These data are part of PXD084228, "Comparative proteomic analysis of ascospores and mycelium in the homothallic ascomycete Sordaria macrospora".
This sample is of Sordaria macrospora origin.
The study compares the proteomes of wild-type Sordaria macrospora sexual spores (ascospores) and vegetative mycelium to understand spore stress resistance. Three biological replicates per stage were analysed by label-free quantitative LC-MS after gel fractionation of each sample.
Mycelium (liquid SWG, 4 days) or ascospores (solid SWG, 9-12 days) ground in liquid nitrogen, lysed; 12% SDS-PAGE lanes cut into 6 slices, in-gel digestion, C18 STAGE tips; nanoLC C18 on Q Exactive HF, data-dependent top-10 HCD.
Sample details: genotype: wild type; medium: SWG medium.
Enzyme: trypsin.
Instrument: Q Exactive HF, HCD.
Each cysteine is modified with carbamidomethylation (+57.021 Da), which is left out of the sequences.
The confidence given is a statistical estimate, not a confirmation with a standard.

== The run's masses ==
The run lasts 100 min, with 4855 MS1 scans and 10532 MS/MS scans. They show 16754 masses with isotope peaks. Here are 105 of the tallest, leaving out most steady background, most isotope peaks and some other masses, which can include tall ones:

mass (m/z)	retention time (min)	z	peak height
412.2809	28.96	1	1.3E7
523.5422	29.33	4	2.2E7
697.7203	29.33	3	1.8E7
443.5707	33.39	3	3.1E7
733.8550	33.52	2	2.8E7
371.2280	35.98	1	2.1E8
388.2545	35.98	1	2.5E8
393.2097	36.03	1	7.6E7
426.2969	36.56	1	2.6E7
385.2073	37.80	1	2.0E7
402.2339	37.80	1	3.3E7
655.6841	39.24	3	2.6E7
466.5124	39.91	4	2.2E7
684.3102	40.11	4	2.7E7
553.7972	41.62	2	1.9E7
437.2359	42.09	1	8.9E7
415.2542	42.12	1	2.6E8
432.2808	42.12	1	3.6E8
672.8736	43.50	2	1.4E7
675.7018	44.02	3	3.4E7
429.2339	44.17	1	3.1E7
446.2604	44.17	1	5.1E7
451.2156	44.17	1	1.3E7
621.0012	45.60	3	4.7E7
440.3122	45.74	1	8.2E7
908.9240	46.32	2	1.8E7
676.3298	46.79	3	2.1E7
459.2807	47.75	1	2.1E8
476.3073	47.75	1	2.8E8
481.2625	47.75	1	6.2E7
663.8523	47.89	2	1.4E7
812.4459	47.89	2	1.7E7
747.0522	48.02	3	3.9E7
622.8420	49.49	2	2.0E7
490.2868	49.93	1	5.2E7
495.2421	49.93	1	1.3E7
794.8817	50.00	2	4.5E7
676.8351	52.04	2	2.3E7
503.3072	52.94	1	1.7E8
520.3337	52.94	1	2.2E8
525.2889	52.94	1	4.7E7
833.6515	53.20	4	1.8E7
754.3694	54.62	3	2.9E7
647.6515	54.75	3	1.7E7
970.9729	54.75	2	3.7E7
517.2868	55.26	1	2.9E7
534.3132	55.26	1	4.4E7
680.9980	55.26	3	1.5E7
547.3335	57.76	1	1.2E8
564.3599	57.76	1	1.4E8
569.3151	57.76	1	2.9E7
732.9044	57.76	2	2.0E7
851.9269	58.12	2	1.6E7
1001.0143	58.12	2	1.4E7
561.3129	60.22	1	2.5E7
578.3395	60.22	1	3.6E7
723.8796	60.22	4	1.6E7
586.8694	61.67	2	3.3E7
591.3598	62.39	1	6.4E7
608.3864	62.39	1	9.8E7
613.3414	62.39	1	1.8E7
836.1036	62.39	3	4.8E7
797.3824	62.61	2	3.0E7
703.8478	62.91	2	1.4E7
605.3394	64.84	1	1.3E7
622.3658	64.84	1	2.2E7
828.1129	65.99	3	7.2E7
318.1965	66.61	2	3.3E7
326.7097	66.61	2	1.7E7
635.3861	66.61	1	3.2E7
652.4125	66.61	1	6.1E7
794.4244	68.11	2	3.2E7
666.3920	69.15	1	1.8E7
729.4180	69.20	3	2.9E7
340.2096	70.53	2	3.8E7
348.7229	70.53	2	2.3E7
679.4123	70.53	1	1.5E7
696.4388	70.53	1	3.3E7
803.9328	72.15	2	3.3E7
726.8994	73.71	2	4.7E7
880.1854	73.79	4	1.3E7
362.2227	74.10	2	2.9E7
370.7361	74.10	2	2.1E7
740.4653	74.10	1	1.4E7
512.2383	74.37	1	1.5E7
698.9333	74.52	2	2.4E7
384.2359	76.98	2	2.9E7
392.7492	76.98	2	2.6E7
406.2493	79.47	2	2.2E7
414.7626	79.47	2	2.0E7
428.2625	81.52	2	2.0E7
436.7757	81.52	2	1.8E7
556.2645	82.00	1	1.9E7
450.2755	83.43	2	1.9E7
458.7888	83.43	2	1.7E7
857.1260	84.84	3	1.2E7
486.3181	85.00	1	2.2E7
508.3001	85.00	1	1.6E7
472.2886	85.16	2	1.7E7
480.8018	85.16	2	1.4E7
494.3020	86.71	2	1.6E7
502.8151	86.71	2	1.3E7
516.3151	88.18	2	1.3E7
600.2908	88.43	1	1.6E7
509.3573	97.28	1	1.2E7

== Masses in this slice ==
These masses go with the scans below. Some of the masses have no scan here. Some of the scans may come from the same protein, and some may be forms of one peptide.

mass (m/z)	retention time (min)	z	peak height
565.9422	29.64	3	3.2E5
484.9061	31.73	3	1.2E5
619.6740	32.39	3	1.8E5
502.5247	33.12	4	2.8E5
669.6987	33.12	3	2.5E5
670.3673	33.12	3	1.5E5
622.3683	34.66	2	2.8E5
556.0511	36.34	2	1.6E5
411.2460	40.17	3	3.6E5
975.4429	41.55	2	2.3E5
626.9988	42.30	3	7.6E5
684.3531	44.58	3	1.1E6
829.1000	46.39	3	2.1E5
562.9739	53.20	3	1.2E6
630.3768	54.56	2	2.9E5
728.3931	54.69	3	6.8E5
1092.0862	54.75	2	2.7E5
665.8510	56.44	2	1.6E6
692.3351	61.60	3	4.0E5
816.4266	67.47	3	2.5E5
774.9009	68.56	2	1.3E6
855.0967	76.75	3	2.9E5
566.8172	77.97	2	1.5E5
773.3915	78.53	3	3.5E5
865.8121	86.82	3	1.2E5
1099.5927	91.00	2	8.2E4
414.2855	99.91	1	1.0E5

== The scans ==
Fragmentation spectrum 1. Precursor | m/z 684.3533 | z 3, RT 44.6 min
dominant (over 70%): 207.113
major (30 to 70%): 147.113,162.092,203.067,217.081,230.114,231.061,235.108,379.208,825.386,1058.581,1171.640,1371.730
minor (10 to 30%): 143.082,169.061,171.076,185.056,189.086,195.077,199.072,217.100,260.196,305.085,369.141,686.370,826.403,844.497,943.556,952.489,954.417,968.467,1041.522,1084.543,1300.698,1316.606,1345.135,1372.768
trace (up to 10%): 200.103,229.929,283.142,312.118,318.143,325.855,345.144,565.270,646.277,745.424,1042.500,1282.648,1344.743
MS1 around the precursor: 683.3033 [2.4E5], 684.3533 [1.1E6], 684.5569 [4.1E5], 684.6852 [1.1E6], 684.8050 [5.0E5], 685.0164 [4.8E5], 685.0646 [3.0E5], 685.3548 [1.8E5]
First choice: FSTDTQAEIDVVREEAIK
ID confidence: 99%
Peak annotations:
147.113 y1
207.113 a2
217.100 b2-H2O
235.108 b2
260.196 y2
318.143 b3-H2O
686.370 y12++
745.424 y6
844.497 y7
943.556 y8
952.489 y17++
1058.581 y9
1300.698 y11
1371.730 y12

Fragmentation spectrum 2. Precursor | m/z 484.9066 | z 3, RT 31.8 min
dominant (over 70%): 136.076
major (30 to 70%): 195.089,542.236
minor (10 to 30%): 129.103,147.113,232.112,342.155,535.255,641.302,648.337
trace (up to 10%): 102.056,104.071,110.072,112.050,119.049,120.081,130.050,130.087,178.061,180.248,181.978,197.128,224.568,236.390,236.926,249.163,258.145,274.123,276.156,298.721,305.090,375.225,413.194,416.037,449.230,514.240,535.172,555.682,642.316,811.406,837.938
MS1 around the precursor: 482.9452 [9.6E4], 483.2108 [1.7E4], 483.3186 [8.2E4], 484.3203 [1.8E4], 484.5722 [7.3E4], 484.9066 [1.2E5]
First choice: GHFAEVYLCVEK with an M+1 precursor
ID confidence: 99%
Peak annotations:
102.056 E immonium
110.072 H immonium
120.081 F immonium
129.103 y1-H2O
130.087 y1-NH3
136.076 Y immonium
147.113 y1
195.089 b2
258.145 y2-H2O
274.123 int LC
276.156 y2
342.155 b3
375.225 y3
413.194 b4
514.240 a5
535.255 y4
542.236 b5
641.302 b6
648.337 y5
811.406 y6

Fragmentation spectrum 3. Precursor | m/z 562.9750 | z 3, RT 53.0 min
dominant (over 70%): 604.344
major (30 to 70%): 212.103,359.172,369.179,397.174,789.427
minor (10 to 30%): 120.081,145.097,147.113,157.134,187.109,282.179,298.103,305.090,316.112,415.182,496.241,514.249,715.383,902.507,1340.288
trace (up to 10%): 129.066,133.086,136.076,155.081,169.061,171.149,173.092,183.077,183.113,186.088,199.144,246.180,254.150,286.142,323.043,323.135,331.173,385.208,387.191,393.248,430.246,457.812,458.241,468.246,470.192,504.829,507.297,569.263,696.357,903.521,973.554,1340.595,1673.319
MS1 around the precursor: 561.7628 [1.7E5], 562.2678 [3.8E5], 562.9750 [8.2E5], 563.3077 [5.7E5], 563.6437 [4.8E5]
First choice: EADVVVTAIGQPNFVK
ID confidence: 99%
Peak annotations:
120.081 F immonium
147.113 y1
171.149 int VV-CO
173.092 a2
183.077 b2-H2O
186.088 int GQ
199.144 int VV
212.103 int PN
246.180 y2
254.150 y4++
298.103 b3-H2O
316.112 b3
359.172 int PNF
385.208 int ADVV
393.248 y3
397.174 b4-H2O
415.182 b4
458.241 int PNFV
496.241 b5-H2O
507.297 y4
514.249 b5
604.344 y5
696.357 b7-H2O
715.383 y6-NH3
789.427 y7
902.507 y8
973.554 y9

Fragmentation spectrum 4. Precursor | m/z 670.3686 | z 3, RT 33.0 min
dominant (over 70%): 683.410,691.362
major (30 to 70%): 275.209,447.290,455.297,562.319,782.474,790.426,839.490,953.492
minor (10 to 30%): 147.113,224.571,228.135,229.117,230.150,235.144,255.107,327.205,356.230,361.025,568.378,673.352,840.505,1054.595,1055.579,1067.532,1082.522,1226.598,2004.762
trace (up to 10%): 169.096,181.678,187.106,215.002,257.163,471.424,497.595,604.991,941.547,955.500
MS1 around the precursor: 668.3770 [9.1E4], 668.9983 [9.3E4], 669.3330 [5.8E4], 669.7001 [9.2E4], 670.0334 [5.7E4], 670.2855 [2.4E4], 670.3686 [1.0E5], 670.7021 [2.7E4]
First choice: KGAVVIDVGTNYVEDATKK with an M+2 precursor
ID confidence: 98%
Peak annotations:
147.113 y1
169.096 b2-NH3
228.135 int GAV
229.117 int ID
230.150 int TK
257.163 b3
275.209 y2
327.205 int GAVV
356.230 b4
447.290 y4
455.297 b5
562.319 y5
568.378 b6
673.352 y6-H2O
683.410 b7
691.362 y6
782.474 b8
790.426 y7
839.490 b9
953.492 y8
1054.595 b11
1067.532 y9

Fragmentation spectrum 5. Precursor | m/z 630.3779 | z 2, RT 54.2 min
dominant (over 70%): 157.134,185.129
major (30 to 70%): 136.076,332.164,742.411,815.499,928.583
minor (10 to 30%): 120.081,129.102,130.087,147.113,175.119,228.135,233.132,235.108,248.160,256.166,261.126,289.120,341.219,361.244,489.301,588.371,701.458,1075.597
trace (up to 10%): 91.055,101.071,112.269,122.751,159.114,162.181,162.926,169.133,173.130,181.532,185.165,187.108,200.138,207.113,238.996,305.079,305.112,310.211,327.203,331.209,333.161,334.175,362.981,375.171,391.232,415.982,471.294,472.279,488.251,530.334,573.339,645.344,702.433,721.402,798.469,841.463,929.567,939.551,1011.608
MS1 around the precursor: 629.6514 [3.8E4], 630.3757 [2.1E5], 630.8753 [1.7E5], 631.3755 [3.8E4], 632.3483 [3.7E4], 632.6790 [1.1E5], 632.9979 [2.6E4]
First choice: AIM[+15.9949]LNLVQLTK
ID confidence: 99%
Peak annotations:
101.071 Q immonium
129.102 y1-H2O
130.087 y1-NH3
147.113 y1
157.134 a2
185.129 b2
200.138 int LN-CO
228.135 int LN
233.132 int IM[+15.9949]-CO
248.160 y2
261.126 int IM[+15.9949]
327.203 int NLV
332.164 b3
341.219 int LNL
361.244 y3
375.171 int M[+15.9949]LN
471.294 y4-H2O
472.279 y4-NH3
488.251 int IM[+15.9949]LN
489.301 y4
588.371 y5
701.458 y6
798.469 y7-NH3
815.499 y7
928.583 y8

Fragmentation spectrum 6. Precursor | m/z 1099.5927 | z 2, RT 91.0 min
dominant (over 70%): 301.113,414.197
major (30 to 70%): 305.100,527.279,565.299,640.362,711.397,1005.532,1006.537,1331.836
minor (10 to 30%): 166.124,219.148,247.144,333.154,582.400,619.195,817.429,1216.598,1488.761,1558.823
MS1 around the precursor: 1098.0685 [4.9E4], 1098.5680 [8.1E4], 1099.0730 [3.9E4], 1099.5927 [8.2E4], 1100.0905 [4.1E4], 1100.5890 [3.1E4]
First choice: [+27.9949]-SNAIILAVTAANVDLANSDGLK
ID confidence: 40%
Peak annotations:
301.113 b3
414.197 b4
527.279 b5
640.362 b6
711.397 b7
817.429 y8
1216.598 y12
1558.823 y16

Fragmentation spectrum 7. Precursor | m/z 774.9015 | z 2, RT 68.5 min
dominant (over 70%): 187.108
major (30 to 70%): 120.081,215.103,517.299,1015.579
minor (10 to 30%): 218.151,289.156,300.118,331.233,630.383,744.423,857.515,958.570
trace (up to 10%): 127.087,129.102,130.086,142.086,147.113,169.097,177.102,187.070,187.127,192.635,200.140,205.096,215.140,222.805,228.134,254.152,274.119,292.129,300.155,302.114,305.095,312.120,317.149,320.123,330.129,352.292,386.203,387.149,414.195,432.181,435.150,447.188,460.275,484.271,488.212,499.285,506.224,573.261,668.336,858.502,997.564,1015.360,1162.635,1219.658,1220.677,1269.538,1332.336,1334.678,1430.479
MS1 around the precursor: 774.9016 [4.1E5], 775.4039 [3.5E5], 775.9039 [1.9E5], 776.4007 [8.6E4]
First choice: DVDGFGTLNIGELAK
ID confidence: 99%
Peak annotations:
120.081 F immonium
129.102 y1-H2O
130.086 y1-NH3
147.113 y1
177.102 int GF-CO
187.070 int GE
187.108 a2
200.140 y2-H2O
205.096 int GF
215.103 b2
215.140 int TL
218.151 y2
228.134 int LN
300.155 int IGE
312.120 b3-H2O
320.123 int DGF
330.129 b3
331.233 y3
386.203 int GTLN
387.149 b4
414.195 int NIGE
460.275 y4
499.285 y5-H2O
517.299 y5
630.383 y6
744.423 y7
857.515 y8
958.570 y9
997.564 y10-H2O
1015.579 y10
1162.635 y11
1219.658 y12
1334.678 y13

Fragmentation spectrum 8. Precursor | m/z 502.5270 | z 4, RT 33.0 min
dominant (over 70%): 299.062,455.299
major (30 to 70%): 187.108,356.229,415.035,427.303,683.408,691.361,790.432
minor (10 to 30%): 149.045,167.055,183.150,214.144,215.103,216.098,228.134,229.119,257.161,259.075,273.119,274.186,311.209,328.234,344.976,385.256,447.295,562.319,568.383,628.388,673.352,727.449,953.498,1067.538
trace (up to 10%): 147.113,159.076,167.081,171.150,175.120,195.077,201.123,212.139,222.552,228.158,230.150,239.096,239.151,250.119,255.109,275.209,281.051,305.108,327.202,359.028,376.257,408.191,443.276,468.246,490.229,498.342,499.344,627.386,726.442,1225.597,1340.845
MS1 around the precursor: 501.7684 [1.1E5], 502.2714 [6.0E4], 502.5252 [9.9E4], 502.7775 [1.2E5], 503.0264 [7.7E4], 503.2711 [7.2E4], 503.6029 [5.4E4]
First choice: KGAVVIDVGTNYVEDATKK
ID confidence: 99%
Peak annotations:
147.113 y1
228.134 int GAV
239.151 b3-H2O
255.109 int GTN-H2O
257.161 b3
273.119 int GTN
275.209 y2
327.202 int GAVV
328.234 a4
356.229 b4
376.257 y3
427.303 a5
447.295 y4
455.299 b5
468.246 y8-H2O++
562.319 y5
568.383 b6
673.352 y6-H2O
683.408 b7
691.361 y6
790.432 y7
953.498 y8
1067.538 y9
1225.597 y11

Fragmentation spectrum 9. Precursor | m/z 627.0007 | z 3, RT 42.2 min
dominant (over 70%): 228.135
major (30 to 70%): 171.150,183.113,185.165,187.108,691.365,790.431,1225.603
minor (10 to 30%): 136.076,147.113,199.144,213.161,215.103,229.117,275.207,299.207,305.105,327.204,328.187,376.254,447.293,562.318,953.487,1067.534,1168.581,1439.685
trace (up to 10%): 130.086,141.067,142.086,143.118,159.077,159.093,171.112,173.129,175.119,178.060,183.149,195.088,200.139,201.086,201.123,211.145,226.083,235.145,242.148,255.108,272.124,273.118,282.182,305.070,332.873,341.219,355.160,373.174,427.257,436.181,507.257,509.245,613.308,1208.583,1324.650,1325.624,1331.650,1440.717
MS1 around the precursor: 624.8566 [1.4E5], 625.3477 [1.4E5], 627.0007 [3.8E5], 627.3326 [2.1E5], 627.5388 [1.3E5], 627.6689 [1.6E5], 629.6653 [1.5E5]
Against scan 8, this peptide measures about 128.10 Da lighter. Recurring here: scan 8's y3, y4, y5, y6, y7, y8, y9 and y11. Shifted by that mass: that scan's b4 to 228.135 (b3 here), b5 to 327.204 (b4 here).
First choice: GAVVIDVGTNYVEDATKK
ID confidence: 99%
Peak annotations:
130.086 y1-NH3
136.076 Y immonium
141.067 int GT-H2O
143.118 int AV-CO
147.113 y1
159.077 int GT
171.112 int AV
171.150 int VV-CO
185.165 int VI-CO
187.108 int DV-CO
199.144 int VV
200.139 a3
201.123 int ID-CO
213.161 int VI
215.103 int DV
228.135 b3
229.117 int ID
255.108 int GTN-H2O
272.124 int DVG
273.118 int GTN
275.207 y2
299.207 a4
327.204 b4
328.187 int VID
376.254 y3
427.257 int VVID
436.181 int GTNY
447.293 y4
562.318 y5
613.308 y11++
691.365 y6
790.431 y7
953.487 y8
1067.534 y9
1168.581 y10
1208.583 y11-NH3
1225.603 y11
1324.650 y12
1439.685 y13

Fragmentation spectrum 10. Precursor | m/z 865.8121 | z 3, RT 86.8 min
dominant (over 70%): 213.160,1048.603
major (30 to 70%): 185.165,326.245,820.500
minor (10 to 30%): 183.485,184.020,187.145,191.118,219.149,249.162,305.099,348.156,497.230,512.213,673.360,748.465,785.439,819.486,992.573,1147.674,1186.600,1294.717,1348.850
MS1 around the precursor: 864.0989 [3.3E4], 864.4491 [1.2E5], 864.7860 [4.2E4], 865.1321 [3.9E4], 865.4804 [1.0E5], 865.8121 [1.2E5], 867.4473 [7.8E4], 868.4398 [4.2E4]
First choice: VILYN[+0.9840]SSGPSPALFVGTAAFELIVK with an M+1 precursor
ID confidence: 55%
Other contenders: VILYNSSGPSPALFVGTAAFELIVK with an M+2 precursor (confidence 35%)
The 1 Da shift has two readings: isotope or deamidation.
Peak annotations, taking the likeliest candidate:
185.165 a2
213.160 b2
326.245 b3
348.156 int AFE
673.360 b6-H2O
748.465 y6
819.486 y7
1048.603 y10
1147.674 y11

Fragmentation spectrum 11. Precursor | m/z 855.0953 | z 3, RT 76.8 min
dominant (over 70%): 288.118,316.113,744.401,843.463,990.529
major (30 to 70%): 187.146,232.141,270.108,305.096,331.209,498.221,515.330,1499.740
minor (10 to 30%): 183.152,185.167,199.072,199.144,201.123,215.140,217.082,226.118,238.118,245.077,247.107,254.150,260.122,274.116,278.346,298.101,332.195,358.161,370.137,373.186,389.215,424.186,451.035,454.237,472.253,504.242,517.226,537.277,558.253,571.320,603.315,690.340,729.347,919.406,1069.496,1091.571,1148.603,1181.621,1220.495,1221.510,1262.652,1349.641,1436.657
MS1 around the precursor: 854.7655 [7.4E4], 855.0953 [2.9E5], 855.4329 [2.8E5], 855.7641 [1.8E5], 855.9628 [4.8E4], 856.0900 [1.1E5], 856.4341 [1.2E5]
First choice: GNDTVAVLEDLSSNGTFVNDAIVGR
ID confidence: 90%
Peak annotations:
232.141 y2
331.209 y3
358.161 int LED
370.137 b4-H2O
515.330 y5
558.253 b6
744.401 y7
843.463 y8
990.529 y9
1091.571 y10
1148.603 y11
1262.652 y12

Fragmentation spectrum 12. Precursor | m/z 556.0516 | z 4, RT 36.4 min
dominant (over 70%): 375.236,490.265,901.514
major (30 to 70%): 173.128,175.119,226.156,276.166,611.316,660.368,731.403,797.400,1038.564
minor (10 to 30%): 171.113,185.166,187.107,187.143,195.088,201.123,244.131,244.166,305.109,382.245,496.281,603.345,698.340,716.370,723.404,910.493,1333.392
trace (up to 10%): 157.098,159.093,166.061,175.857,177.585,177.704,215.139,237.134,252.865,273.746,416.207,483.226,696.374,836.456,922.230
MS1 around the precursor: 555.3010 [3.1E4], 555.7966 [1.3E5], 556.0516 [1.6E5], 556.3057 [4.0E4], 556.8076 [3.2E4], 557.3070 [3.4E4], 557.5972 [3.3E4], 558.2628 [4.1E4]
First choice: KPGVNDSTNGLVHGIAGLDVTR with an M+1 precursor
ID confidence: 90%
Other contenders: KPGVNDSTN[+0.9840]GLVHGIAGLDVTR (confidence 5%)
The 1 Da shift has two readings: isotope or deamidation.
Peak annotations, taking the likeliest candidate:
157.098 int GV
171.113 int GL
173.128 int VT-CO
175.119 y1
195.088 int HG
201.123 int VT
226.156 b2
237.134 int VH
276.166 y2
375.236 y3
382.245 b4
490.265 y4
496.281 b5
603.345 y5
611.316 b6
660.368 y6
698.340 b7
731.403 y7
901.514 y9
1038.564 y10

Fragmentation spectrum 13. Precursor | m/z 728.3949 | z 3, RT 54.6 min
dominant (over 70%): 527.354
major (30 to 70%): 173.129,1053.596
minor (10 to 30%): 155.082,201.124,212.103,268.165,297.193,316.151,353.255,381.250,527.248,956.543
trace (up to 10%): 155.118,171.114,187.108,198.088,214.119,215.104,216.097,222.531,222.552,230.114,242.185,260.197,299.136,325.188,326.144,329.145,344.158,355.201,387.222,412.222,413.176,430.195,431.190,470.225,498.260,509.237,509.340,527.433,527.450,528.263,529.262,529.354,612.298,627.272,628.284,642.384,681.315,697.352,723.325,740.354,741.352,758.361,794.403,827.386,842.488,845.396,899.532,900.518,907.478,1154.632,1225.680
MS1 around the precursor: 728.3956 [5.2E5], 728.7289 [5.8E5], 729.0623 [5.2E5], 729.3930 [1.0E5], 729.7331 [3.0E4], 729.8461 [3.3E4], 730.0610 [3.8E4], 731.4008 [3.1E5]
First choice: TVDVNTQSLATPGGISDPGLIK
ID confidence: 99%
Peak annotations:
155.082 int PG
171.114 int GI
173.129 a2
187.108 int VD-CO
198.088 int NT-H2O
201.124 b2
212.103 int PGG
214.119 int VN
215.104 int VD
216.097 int NT
230.114 int TQ
242.185 y2-H2O
260.197 y2
268.165 int PGL
316.151 b3
325.188 int PGGI
326.144 int NTQ-H2O
329.145 int DVN
344.158 int NTQ
381.250 int PGLI
412.222 int PGGIS
430.195 int DVNT
431.190 int NTQS
527.248 int PGGISD
527.354 y5
529.262 b5
612.298 b6-H2O
642.384 y6
740.354 b7-H2O
758.361 b7
827.386 b8-H2O
845.396 b8
956.543 y10
1053.596 y11
1154.632 y12
1225.680 y13

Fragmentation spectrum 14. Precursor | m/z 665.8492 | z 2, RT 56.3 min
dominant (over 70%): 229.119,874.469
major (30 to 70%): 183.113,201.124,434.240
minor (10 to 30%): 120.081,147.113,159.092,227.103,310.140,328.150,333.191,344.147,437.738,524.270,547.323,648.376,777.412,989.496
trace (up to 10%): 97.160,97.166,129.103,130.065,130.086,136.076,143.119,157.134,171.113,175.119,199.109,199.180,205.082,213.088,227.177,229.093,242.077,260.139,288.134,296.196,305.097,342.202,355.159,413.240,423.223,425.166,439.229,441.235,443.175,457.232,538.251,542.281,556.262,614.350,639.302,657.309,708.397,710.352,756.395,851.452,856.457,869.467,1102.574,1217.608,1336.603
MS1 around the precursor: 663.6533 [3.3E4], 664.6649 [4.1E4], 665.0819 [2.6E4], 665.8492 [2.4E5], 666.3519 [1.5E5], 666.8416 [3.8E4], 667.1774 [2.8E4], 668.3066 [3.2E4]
First choice: LDIDPETITWK
ID confidence: 99%
Peak annotations:
129.103 y1-H2O
130.086 y1-NH3
147.113 y1
159.092 W immonium
199.109 int PE-CO
201.124 a2
213.088 int DP
227.103 int PE
229.119 b2
260.139 int TW-CO
288.134 int TW
310.140 int PET-H2O
328.150 int PET
333.191 y2
342.202 b3
344.147 int DID
434.240 y3
437.738 y7++
441.235 int PETI
443.175 int DPET
457.232 b4
542.281 int PETIT
547.323 y4
648.376 y5
777.412 y6
856.457 y7-H2O
874.469 y7
989.496 y8
1102.574 y9
1217.608 y10

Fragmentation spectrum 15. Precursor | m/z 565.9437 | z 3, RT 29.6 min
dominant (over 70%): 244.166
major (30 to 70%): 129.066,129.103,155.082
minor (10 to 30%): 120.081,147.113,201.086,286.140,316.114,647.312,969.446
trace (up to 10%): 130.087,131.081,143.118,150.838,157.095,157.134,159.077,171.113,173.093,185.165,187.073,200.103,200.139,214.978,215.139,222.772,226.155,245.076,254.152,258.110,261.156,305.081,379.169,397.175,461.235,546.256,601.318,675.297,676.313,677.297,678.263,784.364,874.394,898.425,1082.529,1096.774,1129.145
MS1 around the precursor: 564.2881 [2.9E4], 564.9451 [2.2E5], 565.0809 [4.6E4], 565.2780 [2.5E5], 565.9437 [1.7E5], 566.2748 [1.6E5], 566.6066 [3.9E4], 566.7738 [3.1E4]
First choice: AGAEDAVLANHWAEGGK
ID confidence: 99%
Peak annotations:
129.066 b2
129.103 y1-H2O
130.087 y1-NH3
131.081 y3++
147.113 y1
200.103 b3
258.110 int GAE
261.156 y3
286.140 int DAV
316.114 int AED
461.235 y5
647.312 y6
898.425 y8
969.446 y9
1082.529 y10

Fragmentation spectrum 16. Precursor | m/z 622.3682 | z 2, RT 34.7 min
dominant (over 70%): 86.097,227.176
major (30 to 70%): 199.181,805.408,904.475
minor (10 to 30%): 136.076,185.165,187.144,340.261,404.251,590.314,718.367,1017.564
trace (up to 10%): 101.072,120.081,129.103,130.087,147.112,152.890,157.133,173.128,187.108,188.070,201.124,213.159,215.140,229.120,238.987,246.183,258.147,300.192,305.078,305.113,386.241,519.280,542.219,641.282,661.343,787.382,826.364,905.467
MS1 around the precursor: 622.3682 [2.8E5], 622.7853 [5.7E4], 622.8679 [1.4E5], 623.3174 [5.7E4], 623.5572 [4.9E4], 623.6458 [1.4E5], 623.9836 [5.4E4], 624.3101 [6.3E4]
First choice: ILLVSGAADGTVK
ID confidence: 99%
Peak annotations:
86.097 L/I immonium
129.103 y1-H2O
130.087 y1-NH3
147.112 y1
173.128 int TV-CO
185.165 int LV-CO
187.108 int VS
199.181 a2
201.124 int TV
213.159 int LV
227.176 b2
246.183 y2
258.147 int GTV
300.192 int LVS
340.261 b3
386.241 y4-H2O
404.251 y4
519.280 y5
590.314 y6
661.343 y7
718.367 y8
787.382 y9-H2O
805.408 y9
904.475 y10
1017.564 y11

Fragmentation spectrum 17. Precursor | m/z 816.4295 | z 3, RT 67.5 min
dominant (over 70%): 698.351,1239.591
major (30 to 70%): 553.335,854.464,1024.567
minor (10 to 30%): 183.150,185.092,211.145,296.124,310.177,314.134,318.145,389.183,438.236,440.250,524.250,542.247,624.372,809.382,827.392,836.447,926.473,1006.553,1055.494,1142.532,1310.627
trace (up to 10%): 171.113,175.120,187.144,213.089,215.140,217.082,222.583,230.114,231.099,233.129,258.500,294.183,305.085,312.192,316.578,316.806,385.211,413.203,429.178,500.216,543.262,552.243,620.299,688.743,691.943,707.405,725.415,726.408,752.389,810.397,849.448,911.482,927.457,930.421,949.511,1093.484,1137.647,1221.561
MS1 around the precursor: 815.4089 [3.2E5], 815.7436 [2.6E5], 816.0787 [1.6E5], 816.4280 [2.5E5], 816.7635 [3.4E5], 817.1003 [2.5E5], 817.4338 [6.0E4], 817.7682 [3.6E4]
First choice: PITQIATEIGLAPSEVEPYGAYK
ID confidence: 99%
Peak annotations:
171.113 int IG
183.150 a2
185.092 int PS
187.144 int IT-CO
211.145 b2
213.089 int TE-H2O
215.140 int IT
217.082 int SE
230.114 int TQ
231.099 int TE
294.183 b3-H2O
296.124 int PSE-H2O
310.177 y2
312.192 b3
314.134 int PSE
318.145 int PYG
389.183 int PYGA
413.203 int PSEV
438.236 y4
440.250 b4
542.247 int PSEVE
552.243 int PYGAY
553.335 b5
620.299 y11++
624.372 b6
698.351 y6
707.405 b7-H2O
725.415 b7
809.382 y7-H2O
827.392 y7
836.447 b8-H2O
854.464 b8
926.473 y8
1006.553 b10-H2O
1024.567 b10
1055.494 y9
1137.647 b11
1142.532 y10
1239.591 y11
1310.627 y12

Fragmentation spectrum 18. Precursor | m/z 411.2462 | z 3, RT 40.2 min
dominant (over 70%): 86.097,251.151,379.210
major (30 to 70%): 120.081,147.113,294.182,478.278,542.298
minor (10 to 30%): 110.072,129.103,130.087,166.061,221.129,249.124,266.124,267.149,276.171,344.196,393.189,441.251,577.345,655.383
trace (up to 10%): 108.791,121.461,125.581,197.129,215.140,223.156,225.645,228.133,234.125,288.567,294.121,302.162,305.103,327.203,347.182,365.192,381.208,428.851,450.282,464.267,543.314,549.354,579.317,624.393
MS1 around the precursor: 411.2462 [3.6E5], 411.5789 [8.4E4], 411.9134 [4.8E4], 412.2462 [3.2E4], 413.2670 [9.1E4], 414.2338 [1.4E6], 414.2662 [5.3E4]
First choice: IHQVVITFFK
ID confidence: 99%
Peak annotations:
86.097 L/I immonium
110.072 H immonium
120.081 F immonium
129.103 y1-H2O
130.087 y1-NH3
147.113 y1
197.129 int IT-H2O
215.140 int IT
221.129 y3++
223.156 a2
228.133 int QV
249.124 int TF
251.151 b2
266.124 int HQ
276.171 y2-H2O
294.182 y2
327.203 int QVV
365.192 int HQV
379.210 b3
441.251 y3
450.282 a4
478.278 b4
542.298 y4
543.314 b9++
549.354 a5
577.345 b5
655.383 y5

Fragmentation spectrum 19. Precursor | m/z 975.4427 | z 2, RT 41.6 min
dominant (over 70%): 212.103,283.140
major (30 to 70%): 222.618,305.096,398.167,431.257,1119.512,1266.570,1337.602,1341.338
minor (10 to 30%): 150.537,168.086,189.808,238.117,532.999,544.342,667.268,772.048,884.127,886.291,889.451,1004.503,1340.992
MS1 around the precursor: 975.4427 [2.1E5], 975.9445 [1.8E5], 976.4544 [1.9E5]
First choice: unassigned

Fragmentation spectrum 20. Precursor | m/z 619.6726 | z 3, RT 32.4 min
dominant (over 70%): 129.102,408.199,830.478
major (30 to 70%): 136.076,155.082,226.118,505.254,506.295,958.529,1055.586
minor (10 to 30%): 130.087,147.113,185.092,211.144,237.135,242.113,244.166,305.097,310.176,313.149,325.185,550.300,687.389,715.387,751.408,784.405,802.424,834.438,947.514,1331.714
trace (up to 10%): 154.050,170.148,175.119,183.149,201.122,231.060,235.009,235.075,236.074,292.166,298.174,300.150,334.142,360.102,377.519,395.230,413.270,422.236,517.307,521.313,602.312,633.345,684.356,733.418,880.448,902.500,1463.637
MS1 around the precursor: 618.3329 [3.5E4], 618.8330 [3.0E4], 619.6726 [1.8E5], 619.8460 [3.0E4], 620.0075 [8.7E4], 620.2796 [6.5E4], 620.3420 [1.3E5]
First choice: VHGGGPPISPGAPLNPVYK
ID confidence: 99%
Peak annotations:
129.102 y1-H2O
130.087 y1-NH3
136.076 Y immonium
147.113 y1
155.082 int GP
183.149 int PI-CO
185.092 int SP
201.122 int IS
211.144 int PI
226.118 int PGA
237.135 b2
242.113 int SPG
292.166 y2-H2O
298.174 int PIS
310.176 y2
313.149 int SPGA
325.185 int PLN
395.230 int PPIS
408.199 b5
505.254 b6
506.295 y4
550.300 int PGAPLN
602.312 b7
687.389 a8
715.387 b8
733.418 y6
784.405 b9-H2O
802.424 b9
830.478 y7
958.529 y9
1055.586 y10

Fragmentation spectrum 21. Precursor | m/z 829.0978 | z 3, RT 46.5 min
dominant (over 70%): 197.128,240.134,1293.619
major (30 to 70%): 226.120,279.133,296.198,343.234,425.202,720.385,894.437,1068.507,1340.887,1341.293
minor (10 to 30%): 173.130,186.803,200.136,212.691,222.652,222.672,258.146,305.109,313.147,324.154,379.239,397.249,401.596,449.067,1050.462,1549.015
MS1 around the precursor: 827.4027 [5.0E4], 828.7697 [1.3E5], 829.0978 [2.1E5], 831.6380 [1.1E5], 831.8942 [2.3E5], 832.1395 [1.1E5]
First choice: VTGLPVVTPPETPQSSSSGAGSTSLK with an M+1 precursor
ID confidence: 60%
Peak annotations:
173.130 a2
240.134 b3-H2O
258.146 b3
313.147 int PQS
324.154 int PPE
425.202 int TPPE
720.385 y8
894.437 y10
1068.507 y12
1293.619 y14

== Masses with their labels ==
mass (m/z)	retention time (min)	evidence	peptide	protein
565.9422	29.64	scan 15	AGAEDAVLANHWAEGGK	C-1-tetrahydrofolate synthase, cytoplasmic (A0A8S9A023)
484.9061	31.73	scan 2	GHFAEVYLCVEK with an M+1 precursor	Uncharacterized protein (A0A8S8ZTG5)
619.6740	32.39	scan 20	VHGGGPPISPGAPLNPVYK	C-1-tetrahydrofolate synthase, cytoplasmic (A0A8S9A023)
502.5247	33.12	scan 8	KGAVVIDVGTNYVEDATKK	C-1-tetrahydrofolate synthase, cytoplasmic (A0A8S9A023)
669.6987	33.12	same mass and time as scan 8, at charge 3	KGAVVIDVGTNYVEDATKK	C-1-tetrahydrofolate synthase, cytoplasmic (A0A8S9A023)
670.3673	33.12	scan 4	KGAVVIDVGTNYVEDATKK with an M+2 precursor	C-1-tetrahydrofolate synthase, cytoplasmic (A0A8S9A023)
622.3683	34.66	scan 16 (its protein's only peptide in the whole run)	ILLVSGAADGTVK	pro11 (rests on one peptide)
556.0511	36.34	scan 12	KPGVNDSTNGLVHGIAGLDVTR with an M+1 precursor	Uncharacterized protein (A0A8S8ZTG5)
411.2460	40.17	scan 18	IHQVVITFFK	Vacuolar protein sorting-associated protein 1 (A0A8S8ZX08)
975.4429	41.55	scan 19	unlabelled	-
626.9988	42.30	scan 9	GAVVIDVGTNYVEDATKK	C-1-tetrahydrofolate synthase, cytoplasmic (A0A8S9A023)
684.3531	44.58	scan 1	FSTDTQAEIDVVREEAIK	C-1-tetrahydrofolate synthase, cytoplasmic (A0A8S9A023)
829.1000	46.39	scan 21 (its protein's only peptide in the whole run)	VTGLPVVTPPETPQSSSSGAGSTSLK with an M+1 precursor (uncertain)	cac2, if the peptide is right (rests on one peptide)
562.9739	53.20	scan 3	EADVVVTAIGQPNFVK	C-1-tetrahydrofolate synthase, cytoplasmic (A0A8S9A023)
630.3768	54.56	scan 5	AIM[+15.9949]LNLVQLTK	Vacuolar protein sorting-associated protein 1 (A0A8S8ZX08)
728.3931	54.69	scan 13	TVDVNTQSLATPGGISDPGLIK	Vacuolar protein sorting-associated protein 1 (A0A8S8ZX08)
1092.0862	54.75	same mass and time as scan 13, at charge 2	TVDVNTQSLATPGGISDPGLIK	Vacuolar protein sorting-associated protein 1 (A0A8S8ZX08)
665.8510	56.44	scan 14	LDIDPETITWK	C-1-tetrahydrofolate synthase, cytoplasmic (A0A8S9A023)
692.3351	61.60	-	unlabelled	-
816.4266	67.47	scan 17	PITQIATEIGLAPSEVEPYGAYK	C-1-tetrahydrofolate synthase, cytoplasmic (A0A8S9A023)
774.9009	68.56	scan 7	DVDGFGTLNIGELAK	C-1-tetrahydrofolate synthase, cytoplasmic (A0A8S9A023)
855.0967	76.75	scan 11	GNDTVAVLEDLSSNGTFVNDAIVGR	Uncharacterized protein (A0A8S8ZTG5)
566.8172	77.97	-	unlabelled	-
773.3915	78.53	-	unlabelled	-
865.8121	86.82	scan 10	VILYN[+0.9840]SSGPSPALFVGTAAFELIVK with an M+1 precursor (uncertain)	Vacuolar protein sorting-associated protein 1 (A0A8S8ZX08)
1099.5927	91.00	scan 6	[+27.9949]-SNAIILAVTAANVDLANSDGLK (only a guess)	Vacuolar protein sorting-associated protein 1 (A0A8S8ZX08), if the peptide is right
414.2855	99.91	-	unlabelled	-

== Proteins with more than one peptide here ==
- Scans 1, 3, 4, 7, 8, 9, 14, 15, 17 and 20: 9 peptides of C-1-tetrahydrofolate synthase, cytoplasmic (SMACR_06300, A0A8S9A023). These scans cover residues 328-342, 413-428, 434-452, 533-555, 724-734, 918-936 and 971-1005 of its 1150 residues.
- Scans 2, 11 and 12: 3 peptides of Uncharacterized protein (SMACR_00634, A0A8S8ZTG5). These scans cover residues 229-253, 299-310 and 559-580 of its 701 residues.
- Scans 5, 10, 13 and 18: 4 peptides of Vacuolar protein sorting-associated protein 1 (SMACR_04485, A0A8S8ZX08). These scans cover residues 2-23, 419-443, 487-496 and 644-654 of its 706 residues. Scan 6 may belong here too.